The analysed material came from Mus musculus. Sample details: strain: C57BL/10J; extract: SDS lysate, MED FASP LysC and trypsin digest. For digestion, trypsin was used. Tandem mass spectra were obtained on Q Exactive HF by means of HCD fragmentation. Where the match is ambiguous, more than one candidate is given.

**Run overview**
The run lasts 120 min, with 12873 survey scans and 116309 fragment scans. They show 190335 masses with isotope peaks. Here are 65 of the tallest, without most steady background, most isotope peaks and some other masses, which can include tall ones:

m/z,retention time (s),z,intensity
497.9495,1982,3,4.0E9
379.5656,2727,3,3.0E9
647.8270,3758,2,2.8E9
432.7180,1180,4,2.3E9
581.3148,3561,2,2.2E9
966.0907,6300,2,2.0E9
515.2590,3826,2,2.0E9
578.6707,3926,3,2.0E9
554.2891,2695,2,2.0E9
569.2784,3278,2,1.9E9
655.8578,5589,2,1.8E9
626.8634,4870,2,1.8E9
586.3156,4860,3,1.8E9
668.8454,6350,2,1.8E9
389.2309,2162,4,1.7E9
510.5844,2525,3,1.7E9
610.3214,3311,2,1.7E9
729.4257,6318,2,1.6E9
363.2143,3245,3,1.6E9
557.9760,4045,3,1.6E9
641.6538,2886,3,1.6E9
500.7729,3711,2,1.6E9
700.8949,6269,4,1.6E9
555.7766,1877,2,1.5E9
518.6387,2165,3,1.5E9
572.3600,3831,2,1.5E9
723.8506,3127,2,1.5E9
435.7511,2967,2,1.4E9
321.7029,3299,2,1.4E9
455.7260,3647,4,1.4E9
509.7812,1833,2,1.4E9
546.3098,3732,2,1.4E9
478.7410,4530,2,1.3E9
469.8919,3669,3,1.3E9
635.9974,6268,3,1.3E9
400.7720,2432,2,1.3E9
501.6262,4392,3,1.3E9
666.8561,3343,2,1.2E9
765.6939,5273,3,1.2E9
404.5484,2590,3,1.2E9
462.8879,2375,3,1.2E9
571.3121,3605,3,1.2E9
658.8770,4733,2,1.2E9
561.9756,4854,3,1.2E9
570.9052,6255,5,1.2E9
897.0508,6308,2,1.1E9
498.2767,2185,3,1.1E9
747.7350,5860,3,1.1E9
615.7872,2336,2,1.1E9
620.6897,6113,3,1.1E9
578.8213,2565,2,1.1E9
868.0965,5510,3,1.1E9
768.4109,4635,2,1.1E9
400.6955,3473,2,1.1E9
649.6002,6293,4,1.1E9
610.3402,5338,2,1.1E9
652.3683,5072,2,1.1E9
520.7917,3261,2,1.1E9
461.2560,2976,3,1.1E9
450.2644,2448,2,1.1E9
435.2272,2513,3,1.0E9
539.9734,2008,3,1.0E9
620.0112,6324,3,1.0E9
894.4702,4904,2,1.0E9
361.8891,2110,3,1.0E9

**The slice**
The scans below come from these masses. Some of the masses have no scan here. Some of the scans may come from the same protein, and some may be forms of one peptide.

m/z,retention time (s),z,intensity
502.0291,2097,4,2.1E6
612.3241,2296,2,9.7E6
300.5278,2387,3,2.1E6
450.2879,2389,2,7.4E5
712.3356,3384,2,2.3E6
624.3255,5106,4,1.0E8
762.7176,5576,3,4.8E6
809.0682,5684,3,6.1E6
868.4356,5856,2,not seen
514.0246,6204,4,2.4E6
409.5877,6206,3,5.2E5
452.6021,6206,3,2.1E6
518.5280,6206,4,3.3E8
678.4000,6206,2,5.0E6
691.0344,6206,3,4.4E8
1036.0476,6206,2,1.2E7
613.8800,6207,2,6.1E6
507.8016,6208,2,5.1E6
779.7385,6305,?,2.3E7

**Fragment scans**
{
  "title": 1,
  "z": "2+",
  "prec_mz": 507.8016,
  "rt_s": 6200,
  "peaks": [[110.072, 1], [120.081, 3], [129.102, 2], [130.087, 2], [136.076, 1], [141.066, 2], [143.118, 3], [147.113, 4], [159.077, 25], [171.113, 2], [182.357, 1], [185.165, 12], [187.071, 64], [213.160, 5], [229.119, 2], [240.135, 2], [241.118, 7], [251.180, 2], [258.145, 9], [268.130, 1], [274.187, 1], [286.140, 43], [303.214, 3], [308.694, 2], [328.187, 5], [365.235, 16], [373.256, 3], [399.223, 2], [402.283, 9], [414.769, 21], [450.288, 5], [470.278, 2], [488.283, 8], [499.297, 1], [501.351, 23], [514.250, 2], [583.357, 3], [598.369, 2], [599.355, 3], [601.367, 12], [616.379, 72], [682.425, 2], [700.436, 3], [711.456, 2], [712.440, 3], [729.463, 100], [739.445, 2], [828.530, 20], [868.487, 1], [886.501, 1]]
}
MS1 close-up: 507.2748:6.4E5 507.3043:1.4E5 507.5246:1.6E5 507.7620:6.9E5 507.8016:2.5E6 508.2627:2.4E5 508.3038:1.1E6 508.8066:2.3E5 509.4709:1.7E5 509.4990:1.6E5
Peptide matches: {"DAVLDVVRK": "99%"}
What each peak is: 729.46 y6; 616.38 y5; 187.07 b2; 286.14 b3; 159.08 a2; 501.35 y4; 414.77 y7^2; 828.53 y7; 365.24 y6^2; 185.17 internal VL-CO; 258.15 a3; 402.28 y3; 450.29 y8^2; 213.16 internal VL; 328.19 internal VLD; 147.11 y1; 303.21 y2; 712.44 y6-NH3; 143.12 internal AV-CO; 599.36 y5-NH3; 129.10 y1-H2O; 171.11 internal AV; 711.46 y6-H2O; 130.09 y1-NH3; 514.25 b5; 598.37 y5-H2O; 399.22 b4; 229.12 internal LD; 308.69 y5^2; 251.18 y4^2; 868.49 b8; 268.13 b3-H2O

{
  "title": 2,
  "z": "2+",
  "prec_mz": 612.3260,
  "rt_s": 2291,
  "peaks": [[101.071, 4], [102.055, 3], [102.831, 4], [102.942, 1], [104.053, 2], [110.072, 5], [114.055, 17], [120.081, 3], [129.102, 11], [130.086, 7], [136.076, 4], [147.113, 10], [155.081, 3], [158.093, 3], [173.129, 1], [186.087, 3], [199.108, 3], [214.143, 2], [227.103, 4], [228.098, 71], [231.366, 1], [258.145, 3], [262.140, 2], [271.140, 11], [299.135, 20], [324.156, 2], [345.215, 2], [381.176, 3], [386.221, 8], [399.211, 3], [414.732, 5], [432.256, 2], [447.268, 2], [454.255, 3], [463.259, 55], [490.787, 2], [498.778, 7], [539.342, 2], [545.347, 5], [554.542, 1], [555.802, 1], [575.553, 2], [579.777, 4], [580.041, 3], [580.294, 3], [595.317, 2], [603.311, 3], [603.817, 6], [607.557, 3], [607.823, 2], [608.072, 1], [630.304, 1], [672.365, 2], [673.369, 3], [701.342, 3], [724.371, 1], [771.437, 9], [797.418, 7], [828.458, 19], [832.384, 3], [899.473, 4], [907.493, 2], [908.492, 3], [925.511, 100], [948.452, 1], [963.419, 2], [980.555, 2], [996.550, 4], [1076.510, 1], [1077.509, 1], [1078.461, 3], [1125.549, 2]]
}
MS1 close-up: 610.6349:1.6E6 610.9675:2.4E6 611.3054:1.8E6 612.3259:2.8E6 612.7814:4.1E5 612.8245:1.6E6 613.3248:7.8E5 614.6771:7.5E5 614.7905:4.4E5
Peptide matches: {"(ac)-ANAPGPEIREK": "99%"}
What each peak is: 925.51 y8; 228.10 b2; 463.26 y8^2; 299.14 b3; 828.46 y7; 114.06 b1; 129.10 y1-H2O; 271.14 a3; 147.11 y1; 771.44 y6; 386.22 y6^2; 498.78 y9^2; 130.09 y1-NH3; 414.73 y7^2; 227.10 internal PE; 996.55 y9; 155.08 internal PG; 158.09 internal NA-CO; 454.26 y8-H2O^2; 102.06 imm(E); 199.11 internal PE-CO; 908.49 y8-NH3; 186.09 internal NA; 258.15 y2-H2O; 381.18 internal PGPE; 432.26 y3; 907.49 y8-H2O; 555.80 y10^2

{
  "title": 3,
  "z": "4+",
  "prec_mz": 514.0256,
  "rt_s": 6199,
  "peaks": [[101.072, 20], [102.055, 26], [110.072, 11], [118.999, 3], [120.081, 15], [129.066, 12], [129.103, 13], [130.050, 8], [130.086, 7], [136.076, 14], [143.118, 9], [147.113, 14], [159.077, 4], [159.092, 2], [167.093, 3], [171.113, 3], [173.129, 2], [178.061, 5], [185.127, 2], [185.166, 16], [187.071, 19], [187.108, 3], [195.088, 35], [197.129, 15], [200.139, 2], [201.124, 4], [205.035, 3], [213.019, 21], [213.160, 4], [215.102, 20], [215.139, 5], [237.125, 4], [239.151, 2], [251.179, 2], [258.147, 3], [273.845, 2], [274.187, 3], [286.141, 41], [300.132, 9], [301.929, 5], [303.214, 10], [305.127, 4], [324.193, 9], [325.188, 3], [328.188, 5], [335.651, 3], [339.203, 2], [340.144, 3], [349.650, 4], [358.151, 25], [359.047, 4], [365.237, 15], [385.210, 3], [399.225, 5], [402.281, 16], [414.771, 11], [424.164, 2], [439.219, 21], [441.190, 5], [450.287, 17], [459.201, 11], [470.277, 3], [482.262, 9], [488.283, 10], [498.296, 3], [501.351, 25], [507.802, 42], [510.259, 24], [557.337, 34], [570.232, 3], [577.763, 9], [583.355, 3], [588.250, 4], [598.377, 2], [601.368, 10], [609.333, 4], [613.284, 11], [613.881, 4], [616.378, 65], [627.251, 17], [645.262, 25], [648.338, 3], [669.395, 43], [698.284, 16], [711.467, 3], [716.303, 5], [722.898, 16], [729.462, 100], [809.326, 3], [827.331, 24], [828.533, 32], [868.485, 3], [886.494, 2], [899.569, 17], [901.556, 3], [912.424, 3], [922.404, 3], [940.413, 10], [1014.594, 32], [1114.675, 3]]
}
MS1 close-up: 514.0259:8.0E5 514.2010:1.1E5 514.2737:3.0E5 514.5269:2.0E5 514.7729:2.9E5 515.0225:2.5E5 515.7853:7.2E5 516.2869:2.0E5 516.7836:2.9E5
Compared with scan 1, this peptide measures about 1038.48 Da heavier. Shared peaks include scan 1's y4, y4^2, y5, y6, y6^2, y7, y7^2 and y8^2.
Peptide matches: {"GHYTEGAE(-h2o)LVDAVLDVVRK": "90%"}
What each peak is: 729.46 y6; 616.38 y5; 669.40 y12^2; 507.80 y9^2; 286.14 internal VDA; 195.09 b2; 557.34 y10^2; 828.53 y7; 1014.59 y9; 102.06 imm(E); 501.35 y4; 645.26 b6; 358.15 b3; 827.33 b8; 439.22 internal E(-h2o)LVD; 215.10 internal VD; 101.07 internal GA-CO; 187.07 internal EG; 899.57 y8; 450.29 y8^2; 627.25 b6-H2O; 402.28 y3; 698.28 b7-H2O; 185.17 internal LV-CO; 365.24 y6^2; 136.08 imm(Y); 147.11 y1; 129.10 y1-H2O; 129.07 internal GA; 459.20 b4; 110.07 imm(H); 414.77 y7^2; 613.28 b12^2; 303.21 y2; 940.41 b9; 577.76 b11^2; 324.19 internal E(-h2o)LV; 143.12 internal AV-CO; 130.09 y1-NH3; 399.23 internal LVDA; 328.19 internal LVD; 441.19 b4-H2O; 716.30 b7; 349.65 b7-H2O^2; 213.16 internal LV; 613.88 y11^2; 588.25 b5; 159.08 internal EG-CO; 167.09 a2; 922.40 b9-H2O; 171.11 internal AV; 470.28 y13^3; 570.23 b5-H2O; 809.33 b8-H2O; 385.21 internal VDAV; 340.14 b3-H2O; 187.11 internal VD-CO; 912.42 a9; 251.18 y4^2; 598.38 y5-H2O

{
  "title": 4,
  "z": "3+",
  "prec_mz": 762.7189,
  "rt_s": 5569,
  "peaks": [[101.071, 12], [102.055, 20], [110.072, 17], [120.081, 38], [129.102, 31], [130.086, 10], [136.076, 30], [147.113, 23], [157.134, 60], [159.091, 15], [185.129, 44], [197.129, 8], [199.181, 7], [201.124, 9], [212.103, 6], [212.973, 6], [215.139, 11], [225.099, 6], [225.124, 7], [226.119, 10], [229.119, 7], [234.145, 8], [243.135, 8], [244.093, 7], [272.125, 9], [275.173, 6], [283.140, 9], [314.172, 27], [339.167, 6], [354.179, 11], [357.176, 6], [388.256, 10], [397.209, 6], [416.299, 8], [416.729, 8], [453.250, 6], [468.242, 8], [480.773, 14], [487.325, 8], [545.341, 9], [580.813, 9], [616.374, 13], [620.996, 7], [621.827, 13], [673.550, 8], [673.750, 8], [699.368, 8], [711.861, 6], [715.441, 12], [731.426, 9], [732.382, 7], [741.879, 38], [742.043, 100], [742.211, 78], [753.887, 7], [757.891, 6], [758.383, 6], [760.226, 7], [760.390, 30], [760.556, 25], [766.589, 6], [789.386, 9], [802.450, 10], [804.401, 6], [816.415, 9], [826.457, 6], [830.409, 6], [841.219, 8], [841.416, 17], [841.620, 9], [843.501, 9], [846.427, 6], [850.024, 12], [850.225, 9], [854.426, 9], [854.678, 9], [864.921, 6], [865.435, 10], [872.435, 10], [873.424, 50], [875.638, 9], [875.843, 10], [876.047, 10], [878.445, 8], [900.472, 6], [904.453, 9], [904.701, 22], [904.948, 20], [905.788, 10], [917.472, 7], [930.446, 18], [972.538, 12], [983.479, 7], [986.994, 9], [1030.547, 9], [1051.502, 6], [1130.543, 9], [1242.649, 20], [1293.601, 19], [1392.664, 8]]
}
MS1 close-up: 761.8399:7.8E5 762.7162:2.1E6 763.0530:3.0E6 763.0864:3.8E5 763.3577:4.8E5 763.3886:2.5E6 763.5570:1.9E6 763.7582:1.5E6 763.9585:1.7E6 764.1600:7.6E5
Peptide matches: {"AIELNPANAVYFCNRAAAYSK": "99%"}
What each peak is: 157.13 a2; 873.42 y16^2; 185.13 b2; 120.08 imm(F); 129.10 y1-H2O; 136.08 imm(Y); 314.17 b3; 147.11 y1; 102.06 imm(E); 1293.60 y11; 930.45 y17^2; 354.18 internal PANA; 130.09 y1-NH3; 865.44 b16-H2O^2; 283.14 internal NPA; 789.39 y14^2; 1130.54 y10; 986.99 y18^2; 468.24 y4; 1392.66 y12; 234.15 y2; 983.48 y9; 339.17 internal ELN-H2O; 830.41 b15-NH3^2; 1051.50 y19^2; 864.92 y16-NH3^2; 357.18 internal ELN; 397.21 y3

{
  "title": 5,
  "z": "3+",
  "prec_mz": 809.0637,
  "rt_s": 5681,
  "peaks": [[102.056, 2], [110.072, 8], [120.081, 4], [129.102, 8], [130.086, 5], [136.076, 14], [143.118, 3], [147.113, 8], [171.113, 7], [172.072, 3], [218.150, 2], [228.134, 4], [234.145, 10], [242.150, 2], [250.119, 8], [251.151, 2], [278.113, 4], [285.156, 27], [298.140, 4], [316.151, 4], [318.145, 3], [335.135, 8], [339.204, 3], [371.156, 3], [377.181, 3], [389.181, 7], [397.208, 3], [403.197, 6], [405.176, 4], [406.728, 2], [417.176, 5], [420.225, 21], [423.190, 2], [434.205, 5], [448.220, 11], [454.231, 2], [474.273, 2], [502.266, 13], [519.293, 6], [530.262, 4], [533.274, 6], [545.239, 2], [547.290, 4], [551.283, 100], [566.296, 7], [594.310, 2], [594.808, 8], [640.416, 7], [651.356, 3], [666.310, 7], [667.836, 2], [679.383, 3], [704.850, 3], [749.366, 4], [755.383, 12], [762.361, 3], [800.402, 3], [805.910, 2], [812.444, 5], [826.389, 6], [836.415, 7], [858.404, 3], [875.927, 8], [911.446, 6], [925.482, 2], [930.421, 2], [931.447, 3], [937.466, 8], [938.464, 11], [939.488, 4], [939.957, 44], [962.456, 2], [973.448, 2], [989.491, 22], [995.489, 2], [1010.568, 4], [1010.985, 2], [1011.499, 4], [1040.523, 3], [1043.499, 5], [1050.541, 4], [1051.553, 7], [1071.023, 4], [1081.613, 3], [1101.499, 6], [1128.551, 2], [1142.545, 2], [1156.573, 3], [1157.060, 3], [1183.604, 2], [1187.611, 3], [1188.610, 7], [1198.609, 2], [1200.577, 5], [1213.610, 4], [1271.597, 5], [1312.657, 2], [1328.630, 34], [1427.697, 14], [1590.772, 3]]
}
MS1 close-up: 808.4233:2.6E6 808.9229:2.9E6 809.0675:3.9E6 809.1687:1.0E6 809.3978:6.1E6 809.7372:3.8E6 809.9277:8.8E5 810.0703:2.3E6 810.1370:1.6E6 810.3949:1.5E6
Peptide matches: {"LGNYVGAVQDCERAIGIDPGYSK": "99%"}
What each peak is: 551.28 y5; 939.96 y18^2; 285.16 b3; 989.49 y19^2; 420.23 a4; 136.08 imm(Y); 448.22 b4; 234.15 y2; 147.11 y1; 129.10 y1-H2O; 335.14 internal GNY; 250.12 internal NY-CO; 875.93 y16^2; 666.31 y6; 836.42 y8; 171.11 b2; 911.45 y17^2; 533.27 y5-H2O; 519.29 a5; 826.39 y15^2; 130.09 y1-NH3; 434.21 internal GNYV; 278.11 internal NY; 1071.02 y20^2; 405.18 internal PGYS; 530.26 b5-NH3; 547.29 b5; 228.13 internal VQ; 318.15 internal PGY; 397.21 y3; 931.45 y18-NH3^2; 377.18 internal NYV; 143.12 a2; 172.07 internal GN; 762.36 y14^2; 704.85 y13^2; 454.23 y4; 242.15 internal AIG; 102.06 imm(E)

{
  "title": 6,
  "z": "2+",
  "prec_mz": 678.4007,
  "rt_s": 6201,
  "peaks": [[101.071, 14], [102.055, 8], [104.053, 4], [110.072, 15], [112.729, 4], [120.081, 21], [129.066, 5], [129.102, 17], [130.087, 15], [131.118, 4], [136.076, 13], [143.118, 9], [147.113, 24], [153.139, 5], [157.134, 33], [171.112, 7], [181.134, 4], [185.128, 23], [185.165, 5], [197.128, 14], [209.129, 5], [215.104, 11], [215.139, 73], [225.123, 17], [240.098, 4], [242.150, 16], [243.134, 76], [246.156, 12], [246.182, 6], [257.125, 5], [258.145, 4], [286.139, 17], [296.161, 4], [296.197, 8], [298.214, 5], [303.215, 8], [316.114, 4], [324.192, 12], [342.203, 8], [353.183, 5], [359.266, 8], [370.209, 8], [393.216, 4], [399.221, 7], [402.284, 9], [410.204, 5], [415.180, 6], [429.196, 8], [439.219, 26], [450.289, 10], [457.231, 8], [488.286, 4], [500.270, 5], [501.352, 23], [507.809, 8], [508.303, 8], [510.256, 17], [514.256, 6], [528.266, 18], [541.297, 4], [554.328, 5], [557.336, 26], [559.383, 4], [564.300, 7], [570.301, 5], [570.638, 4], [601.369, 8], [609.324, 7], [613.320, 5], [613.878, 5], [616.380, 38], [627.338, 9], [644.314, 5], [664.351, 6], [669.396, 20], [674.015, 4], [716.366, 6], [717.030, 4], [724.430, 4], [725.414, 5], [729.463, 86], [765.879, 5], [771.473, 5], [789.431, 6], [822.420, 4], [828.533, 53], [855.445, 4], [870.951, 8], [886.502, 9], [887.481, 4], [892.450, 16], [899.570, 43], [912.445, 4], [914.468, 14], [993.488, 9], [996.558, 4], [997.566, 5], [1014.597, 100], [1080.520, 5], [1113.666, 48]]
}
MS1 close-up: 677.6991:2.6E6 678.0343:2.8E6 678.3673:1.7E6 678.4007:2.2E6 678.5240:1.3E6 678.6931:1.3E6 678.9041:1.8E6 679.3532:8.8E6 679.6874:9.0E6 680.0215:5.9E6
Compared with scan 1, this peptide measures about 341.20 Da heavier. The two peak together, so the shorter may have broken off the longer in the ion source. Recurring here: scan 1's y1, y2, y3, y4, y5, y6, y7 and y8^2. Moved by the same mass: scan 1's b2 to 528.27 (b5 here), b3 to 627.34 (b6 here), b5 to 855.45 (b8 here).
Peptide matches: {"ELVDAVLDVVRK": "99%"}
What each peak is: 1014.60 y9; 729.46 y6; 243.13 b2; 215.14 a2; 828.53 y7; 1113.67 y10; 899.57 y8; 616.38 y5; 439.22 b4-H2O; 557.34 y10^2; 147.11 y1; 501.35 y4; 669.40 parent-H2O^2; 528.27 b5; 225.12 b2-H2O; 129.10 y1-H2O; 510.26 b5-H2O; 286.14 internal VDA; 130.09 y1-NH3; 324.19 b3-H2O; 215.10 internal VD; 450.29 y8^2; 627.34 b6; 143.12 internal AV-CO; 402.28 y3; 342.20 b3; 102.06 a1; 303.22 y2; 457.23 b4; 609.32 b6-H2O; 171.11 internal AV; 500.27 a5; 997.57 y9-NH3; 613.88 y11^2; 855.45 b8

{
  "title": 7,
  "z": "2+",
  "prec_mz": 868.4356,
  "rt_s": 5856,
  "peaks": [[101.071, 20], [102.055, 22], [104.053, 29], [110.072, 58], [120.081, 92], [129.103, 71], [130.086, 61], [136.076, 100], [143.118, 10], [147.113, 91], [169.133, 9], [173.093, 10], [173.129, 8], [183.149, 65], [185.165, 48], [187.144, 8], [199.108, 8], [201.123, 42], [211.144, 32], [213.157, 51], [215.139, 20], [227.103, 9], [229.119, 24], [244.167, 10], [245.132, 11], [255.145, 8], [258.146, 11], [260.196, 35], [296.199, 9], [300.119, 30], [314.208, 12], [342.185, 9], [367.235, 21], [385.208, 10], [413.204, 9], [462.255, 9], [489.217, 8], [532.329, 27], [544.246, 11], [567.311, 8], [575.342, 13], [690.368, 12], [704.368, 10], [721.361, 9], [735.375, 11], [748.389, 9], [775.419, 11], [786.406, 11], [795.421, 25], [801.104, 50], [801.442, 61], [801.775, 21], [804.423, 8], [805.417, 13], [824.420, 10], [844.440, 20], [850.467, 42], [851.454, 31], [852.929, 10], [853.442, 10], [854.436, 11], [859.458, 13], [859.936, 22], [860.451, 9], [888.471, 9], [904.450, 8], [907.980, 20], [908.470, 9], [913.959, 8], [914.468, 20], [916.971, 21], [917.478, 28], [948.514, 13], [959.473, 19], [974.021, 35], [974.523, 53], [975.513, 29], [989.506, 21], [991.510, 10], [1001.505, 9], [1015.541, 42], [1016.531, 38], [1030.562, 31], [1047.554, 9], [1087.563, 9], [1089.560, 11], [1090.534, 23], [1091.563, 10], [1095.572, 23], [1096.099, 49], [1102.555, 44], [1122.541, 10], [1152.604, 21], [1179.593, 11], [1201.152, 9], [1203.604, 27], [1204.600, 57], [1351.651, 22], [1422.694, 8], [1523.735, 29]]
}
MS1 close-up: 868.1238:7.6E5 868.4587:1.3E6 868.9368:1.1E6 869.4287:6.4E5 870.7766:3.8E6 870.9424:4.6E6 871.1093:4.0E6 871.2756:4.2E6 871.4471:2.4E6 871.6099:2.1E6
Peptide matches: none found

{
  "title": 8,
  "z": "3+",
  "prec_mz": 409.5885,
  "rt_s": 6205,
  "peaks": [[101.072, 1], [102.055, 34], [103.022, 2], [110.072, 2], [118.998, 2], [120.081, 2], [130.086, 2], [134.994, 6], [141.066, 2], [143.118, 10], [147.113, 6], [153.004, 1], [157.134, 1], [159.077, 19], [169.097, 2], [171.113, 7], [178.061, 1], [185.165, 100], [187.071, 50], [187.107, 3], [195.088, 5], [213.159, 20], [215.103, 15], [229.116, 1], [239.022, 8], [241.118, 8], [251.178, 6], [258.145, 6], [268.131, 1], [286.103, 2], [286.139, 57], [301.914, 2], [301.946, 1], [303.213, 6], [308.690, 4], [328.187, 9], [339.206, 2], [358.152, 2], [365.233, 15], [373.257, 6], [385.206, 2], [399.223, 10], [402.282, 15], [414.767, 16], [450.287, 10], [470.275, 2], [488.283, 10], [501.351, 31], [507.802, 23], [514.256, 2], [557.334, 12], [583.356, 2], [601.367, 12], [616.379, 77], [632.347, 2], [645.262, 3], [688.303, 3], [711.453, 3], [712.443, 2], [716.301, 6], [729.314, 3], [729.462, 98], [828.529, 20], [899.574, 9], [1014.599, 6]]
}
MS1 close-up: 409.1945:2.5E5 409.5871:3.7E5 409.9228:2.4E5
Compared with scan 6, this peptide measures about 129.04 Da lighter. The two peak together, so the shorter may have broken off the longer in the ion source. Shared peaks include that scan's y4, y5, y6, y7, y8, y8^2, y9 and y10^2. Moved by the same mass: that scan's b3 to 213.16 (b2 here), b4 to 328.19 (b3 here), b5 to 399.22 (b4 here).
Peptide matches: {"LVDAVLDVVRK": "99%"}
What each peak is: 185.17 a2; 729.46 y6; 616.38 y5; 286.14 internal VDA; 187.07 internal DA; 501.35 y4; 507.80 y9^2; 213.16 b2; 828.53 y7; 159.08 internal DA-CO; 414.77 y7^2; 402.28 y3; 215.10 internal VD; 365.23 y6^2; 557.33 y10^2; 143.12 internal AV-CO; 450.29 y8^2; 399.22 b4; 899.57 y8; 328.19 b3; 171.11 internal AV; 1014.60 y9; 251.18 y4^2; 147.11 y1; 303.21 y2; 308.69 y5^2; 187.11 internal VD-CO; 711.45 y6-H2O; 130.09 y1-NH3; 470.28 internal DVVR; 385.21 internal VDAV; 712.44 y6-NH3; 229.12 internal LD

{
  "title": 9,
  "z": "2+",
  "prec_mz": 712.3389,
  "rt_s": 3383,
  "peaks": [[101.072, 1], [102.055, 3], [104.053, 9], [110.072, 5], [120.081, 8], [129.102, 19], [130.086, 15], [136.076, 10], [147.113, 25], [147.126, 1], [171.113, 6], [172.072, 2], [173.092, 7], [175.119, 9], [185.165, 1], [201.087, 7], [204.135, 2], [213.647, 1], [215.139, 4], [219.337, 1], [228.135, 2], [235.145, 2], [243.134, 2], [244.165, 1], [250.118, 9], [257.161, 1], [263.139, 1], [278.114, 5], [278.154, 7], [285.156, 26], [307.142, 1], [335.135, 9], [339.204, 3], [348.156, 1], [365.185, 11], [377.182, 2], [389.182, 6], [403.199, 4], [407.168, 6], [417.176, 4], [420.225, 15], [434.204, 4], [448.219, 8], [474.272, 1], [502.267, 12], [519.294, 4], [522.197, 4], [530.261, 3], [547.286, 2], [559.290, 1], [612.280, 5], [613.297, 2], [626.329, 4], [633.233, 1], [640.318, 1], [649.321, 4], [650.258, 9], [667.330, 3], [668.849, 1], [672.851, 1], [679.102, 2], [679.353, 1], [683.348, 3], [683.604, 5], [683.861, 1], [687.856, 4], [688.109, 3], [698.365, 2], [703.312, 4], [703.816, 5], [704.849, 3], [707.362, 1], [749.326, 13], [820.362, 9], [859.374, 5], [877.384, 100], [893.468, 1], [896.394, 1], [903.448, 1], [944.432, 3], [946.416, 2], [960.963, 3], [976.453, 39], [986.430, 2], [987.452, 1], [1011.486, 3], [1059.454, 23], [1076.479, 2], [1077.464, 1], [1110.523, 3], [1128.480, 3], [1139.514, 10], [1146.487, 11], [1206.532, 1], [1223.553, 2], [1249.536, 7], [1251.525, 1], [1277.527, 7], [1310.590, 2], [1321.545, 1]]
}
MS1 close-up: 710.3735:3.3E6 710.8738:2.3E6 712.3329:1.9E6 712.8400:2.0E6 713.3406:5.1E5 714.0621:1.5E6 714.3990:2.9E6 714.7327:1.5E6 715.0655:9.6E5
Relative to scan 5, the neutral mass is about 1001.51 Da lighter. Recurring here: scan 5's b2, b3, b4 and b5.
Peptide matches: {"LGNYVGAVQDCER": "99%"}
What each peak is: 877.38 y8; 976.45 y9; 285.16 b3; 420.23 a4; 749.33 y6; 1139.51 y10; 136.08 imm(Y); 650.26 y5; 335.14 internal GNY; 820.36 y7; 175.12 y1; 250.12 internal NY-CO; 448.22 b4; 171.11 b2; 407.17 y3; 703.82 parent-NH3^2; 859.37 y8-H2O; 278.11 internal NY; 522.20 y4; 519.29 a5; 434.20 internal GNYV; 102.06 imm(E); 530.26 b5-NH3; 547.29 b5; 377.18 internal NYV; 235.15 internal YV-CO; 1310.59 y12; 228.14 internal VQ; 172.07 internal GN; 101.07 imm(Q); 263.14 internal YV; 257.16 a3; 633.23 y5-NH3

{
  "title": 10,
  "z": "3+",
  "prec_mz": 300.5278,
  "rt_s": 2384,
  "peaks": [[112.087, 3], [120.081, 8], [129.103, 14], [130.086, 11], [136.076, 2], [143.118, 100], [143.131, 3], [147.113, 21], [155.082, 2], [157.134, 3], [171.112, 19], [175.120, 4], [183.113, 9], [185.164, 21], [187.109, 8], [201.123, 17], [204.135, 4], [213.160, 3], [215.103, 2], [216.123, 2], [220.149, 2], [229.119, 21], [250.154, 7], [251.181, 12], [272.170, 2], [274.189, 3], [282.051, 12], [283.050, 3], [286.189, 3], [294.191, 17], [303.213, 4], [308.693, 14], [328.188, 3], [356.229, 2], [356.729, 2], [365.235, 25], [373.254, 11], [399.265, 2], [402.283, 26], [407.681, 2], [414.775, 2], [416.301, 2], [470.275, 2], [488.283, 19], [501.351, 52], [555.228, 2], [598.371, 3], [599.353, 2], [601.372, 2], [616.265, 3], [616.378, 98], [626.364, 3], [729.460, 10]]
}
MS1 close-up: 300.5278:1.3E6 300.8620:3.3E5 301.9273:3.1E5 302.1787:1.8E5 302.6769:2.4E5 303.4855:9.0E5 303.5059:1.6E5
Compared with scan 1, the neutral mass is about 115.03 Da lighter. Recurring here: that scan's y3, y4, y4^2, y5, y5^2, y6, y6^2 and y7^2. Moved by the same mass: scan 1's b3 to 171.11 (b2 here).
Peptide matches: {"AVLDVVRK": "99%"}
What each peak is: 143.12 a2; 616.38 y5; 501.35 y4; 402.28 y3; 365.24 y6^2; 229.12 internal LD; 147.11 y1; 185.16 internal VL-CO; 171.11 b2; 201.12 internal LD-CO; 129.10 y1-H2O; 308.69 y5^2; 251.18 y4^2; 130.09 y1-NH3; 729.46 y6; 187.11 internal DV-CO; 303.21 y2; 213.16 internal VL; 328.19 internal VLD; 112.09 imm(R-NH3); 598.37 y5-H2O; 286.19 y2-NH3; 215.10 internal DV; 470.28 internal DVVR; 599.35 y5-NH3; 356.23 y6-H2O^2; 414.78 y7^2

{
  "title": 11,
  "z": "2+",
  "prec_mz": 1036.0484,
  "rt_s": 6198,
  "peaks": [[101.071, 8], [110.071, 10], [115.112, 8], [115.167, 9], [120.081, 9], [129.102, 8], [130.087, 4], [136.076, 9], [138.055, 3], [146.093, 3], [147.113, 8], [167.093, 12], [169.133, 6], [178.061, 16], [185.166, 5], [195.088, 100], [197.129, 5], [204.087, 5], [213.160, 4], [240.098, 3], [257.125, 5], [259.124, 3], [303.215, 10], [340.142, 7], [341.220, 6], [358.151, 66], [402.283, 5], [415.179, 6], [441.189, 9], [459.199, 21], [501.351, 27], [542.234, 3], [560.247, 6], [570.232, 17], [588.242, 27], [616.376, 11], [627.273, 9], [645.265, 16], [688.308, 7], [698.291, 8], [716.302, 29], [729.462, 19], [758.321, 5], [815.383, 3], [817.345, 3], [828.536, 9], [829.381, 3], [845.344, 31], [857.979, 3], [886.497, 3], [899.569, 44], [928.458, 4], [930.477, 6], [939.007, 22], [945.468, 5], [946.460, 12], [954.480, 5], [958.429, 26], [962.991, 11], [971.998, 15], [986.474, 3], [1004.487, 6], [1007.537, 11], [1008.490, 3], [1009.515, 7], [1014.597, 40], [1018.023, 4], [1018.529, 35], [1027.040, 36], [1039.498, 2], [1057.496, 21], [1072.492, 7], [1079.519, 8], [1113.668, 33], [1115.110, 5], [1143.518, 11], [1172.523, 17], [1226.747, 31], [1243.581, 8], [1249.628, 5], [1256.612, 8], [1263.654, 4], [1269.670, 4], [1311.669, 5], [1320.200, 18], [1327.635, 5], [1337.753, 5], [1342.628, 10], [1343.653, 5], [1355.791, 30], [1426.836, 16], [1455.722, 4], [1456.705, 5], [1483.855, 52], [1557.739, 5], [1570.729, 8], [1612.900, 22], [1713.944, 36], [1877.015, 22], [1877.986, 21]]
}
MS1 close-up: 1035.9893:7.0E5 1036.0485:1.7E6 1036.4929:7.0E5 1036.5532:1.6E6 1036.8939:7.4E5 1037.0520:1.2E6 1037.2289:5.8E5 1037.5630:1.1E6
Relative to scan 3, this peptide measures about 18.01 Da heavier. Shared peaks include that scan's y2, y3, y4, y5, y6, y7, y8 and y9. Shifted by that mass: that scan's b8 to 845.34, b9 to 958.43.
Peptide matches: {"GHYTEGAELVDAVLDVVRK": "99%"}
What each peak is: 195.09 b2; 358.15 b3; 1483.86 y14; 899.57 y8; 1014.60 y9; 1027.04 parent-H2O^2; 1713.94 y16; 1113.67 y10; 1226.75 y11; 845.34 b8; 1355.79 y12; 716.30 b7; 501.35 y4; 588.24 b5; 958.43 b9; 1612.90 y15; 1877.02 y17; 939.01 y17^2; 1057.50 b10; 459.20 b4; 729.46 y6; 570.23 b5-H2O; 1172.52 b11; 645.27 b6; 1426.84 y13; 167.09 a2; 1007.54 y18^2; 616.38 y5; 962.99 b18^2; 110.07 imm(H); 1342.63 b13; 303.22 y2; 828.54 y7; 136.08 imm(Y); 441.19 b4-H2O; 1570.73 b15; 147.11 y1; 698.29 b7-H2O; 129.10 y1-H2O; 340.14 b3-H2O; 688.31 a7; 560.25 a5; 402.28 y3; 954.48 b18-NH3^2; 185.17 internal LV-CO; 1455.72 b14; 213.16 internal LV; 130.09 y1-NH3; 817.35 a8
Likely also present: VPSTETEALASNLMGM(ox)FEK [z=2] - 197.13 b2; 758.32 y6; 815.38 b8; 928.46 b9; 1143.52 y10; 1256.61 y11; 1327.64 y12; 1557.74 y14

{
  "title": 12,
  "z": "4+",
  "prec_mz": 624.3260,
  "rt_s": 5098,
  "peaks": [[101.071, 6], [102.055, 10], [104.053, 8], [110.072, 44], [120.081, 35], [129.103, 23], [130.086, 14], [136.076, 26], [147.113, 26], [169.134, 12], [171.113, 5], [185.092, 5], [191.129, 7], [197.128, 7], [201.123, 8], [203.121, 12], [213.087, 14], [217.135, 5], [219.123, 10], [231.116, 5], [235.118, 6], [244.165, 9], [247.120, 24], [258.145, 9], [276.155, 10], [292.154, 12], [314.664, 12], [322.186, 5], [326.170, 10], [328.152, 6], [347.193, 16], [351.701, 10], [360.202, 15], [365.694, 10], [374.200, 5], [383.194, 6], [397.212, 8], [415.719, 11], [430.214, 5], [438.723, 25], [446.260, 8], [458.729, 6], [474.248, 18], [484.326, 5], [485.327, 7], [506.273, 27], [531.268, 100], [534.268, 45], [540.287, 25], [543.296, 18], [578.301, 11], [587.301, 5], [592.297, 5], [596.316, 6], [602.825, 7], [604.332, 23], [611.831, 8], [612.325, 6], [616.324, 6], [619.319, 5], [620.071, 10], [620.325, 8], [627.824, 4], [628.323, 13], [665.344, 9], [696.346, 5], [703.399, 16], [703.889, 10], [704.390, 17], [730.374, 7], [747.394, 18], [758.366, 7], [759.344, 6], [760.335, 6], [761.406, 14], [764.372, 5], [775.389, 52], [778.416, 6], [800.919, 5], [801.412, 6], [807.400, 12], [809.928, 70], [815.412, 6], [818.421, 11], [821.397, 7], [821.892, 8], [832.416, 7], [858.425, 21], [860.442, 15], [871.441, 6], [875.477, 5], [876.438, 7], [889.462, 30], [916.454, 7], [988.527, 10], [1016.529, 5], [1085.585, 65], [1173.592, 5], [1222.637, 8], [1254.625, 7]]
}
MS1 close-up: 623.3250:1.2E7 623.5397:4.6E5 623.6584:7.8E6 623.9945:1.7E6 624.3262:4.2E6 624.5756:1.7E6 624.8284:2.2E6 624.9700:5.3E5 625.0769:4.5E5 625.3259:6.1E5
Peptide matches: no confident match

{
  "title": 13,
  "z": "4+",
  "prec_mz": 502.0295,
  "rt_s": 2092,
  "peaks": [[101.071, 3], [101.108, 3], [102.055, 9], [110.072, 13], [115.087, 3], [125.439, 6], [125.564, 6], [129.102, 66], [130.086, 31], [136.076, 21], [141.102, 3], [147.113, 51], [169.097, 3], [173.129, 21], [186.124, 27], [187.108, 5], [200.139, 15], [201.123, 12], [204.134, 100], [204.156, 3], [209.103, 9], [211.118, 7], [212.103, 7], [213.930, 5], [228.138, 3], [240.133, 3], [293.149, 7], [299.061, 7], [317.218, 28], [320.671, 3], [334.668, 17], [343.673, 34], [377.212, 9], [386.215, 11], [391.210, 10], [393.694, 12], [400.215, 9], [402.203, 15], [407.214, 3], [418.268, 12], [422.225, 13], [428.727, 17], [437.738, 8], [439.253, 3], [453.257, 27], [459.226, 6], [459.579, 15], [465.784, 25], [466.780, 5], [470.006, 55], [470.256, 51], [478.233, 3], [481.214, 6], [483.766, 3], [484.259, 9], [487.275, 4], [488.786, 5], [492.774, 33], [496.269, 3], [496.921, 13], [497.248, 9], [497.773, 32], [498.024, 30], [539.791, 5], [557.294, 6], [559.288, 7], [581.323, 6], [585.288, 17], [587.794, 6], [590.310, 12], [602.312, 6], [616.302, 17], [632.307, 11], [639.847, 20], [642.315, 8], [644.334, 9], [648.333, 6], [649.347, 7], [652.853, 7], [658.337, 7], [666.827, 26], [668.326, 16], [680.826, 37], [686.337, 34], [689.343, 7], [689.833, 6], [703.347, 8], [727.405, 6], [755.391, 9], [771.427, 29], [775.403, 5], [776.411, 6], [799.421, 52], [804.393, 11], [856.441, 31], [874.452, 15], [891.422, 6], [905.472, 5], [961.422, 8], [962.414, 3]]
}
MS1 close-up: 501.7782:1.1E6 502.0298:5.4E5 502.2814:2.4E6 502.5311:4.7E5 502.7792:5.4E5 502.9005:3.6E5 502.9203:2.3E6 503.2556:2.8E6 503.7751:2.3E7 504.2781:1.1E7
Peptide matches: no confident match

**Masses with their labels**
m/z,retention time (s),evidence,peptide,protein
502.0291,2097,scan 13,unknown,-
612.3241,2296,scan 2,(ac)-ANAPGPEIREK,Kifbp
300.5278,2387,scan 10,AVLDVVRK,Tubb4a
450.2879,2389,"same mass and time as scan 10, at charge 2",AVLDVVRK,Tubb4a
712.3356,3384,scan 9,LGNYVGAVQDCER,Sgta
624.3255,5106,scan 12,unknown,-
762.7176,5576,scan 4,AIELNPANAVYFCNRAAAYSK,Sgta
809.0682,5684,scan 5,LGNYVGAVQDCERAIGIDPGYSK,Sgta
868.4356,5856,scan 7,unknown,-
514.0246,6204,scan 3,GHYTEGAE(-h2o)LVDAVLDVVRK,Tubb4a
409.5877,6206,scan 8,LVDAVLDVVRK,Tubb4a
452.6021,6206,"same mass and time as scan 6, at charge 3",ELVDAVLDVVRK,Tubb4a
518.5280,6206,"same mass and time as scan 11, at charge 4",GHYTEGAELVDAVLDVVRK,Tubb4a
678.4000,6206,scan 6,ELVDAVLDVVRK,Tubb4a
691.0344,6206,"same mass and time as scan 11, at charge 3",GHYTEGAELVDAVLDVVRK,Tubb4a
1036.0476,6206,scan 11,GHYTEGAELVDAVLDVVRK,Tubb4a
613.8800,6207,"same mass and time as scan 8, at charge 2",LVDAVLDVVRK,Tubb4a
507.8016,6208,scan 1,DAVLDVVRK,Tubb4a
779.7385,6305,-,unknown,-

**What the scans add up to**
- Scans 1, 3, 6, 8, 10 and 11: 5 peptides of Tubulin beta-4A chain (Tubb4a, Q9D6F9). These scans cover residues 104-122 of its 444 residues.
- Scans 4, 5 and 9: 3 peptides of Small glutamine-rich tetratricopeptide repeat-containing protein alpha (Sgta, Q8BJU0). These scans cover residues 118-161 of its 315 residues.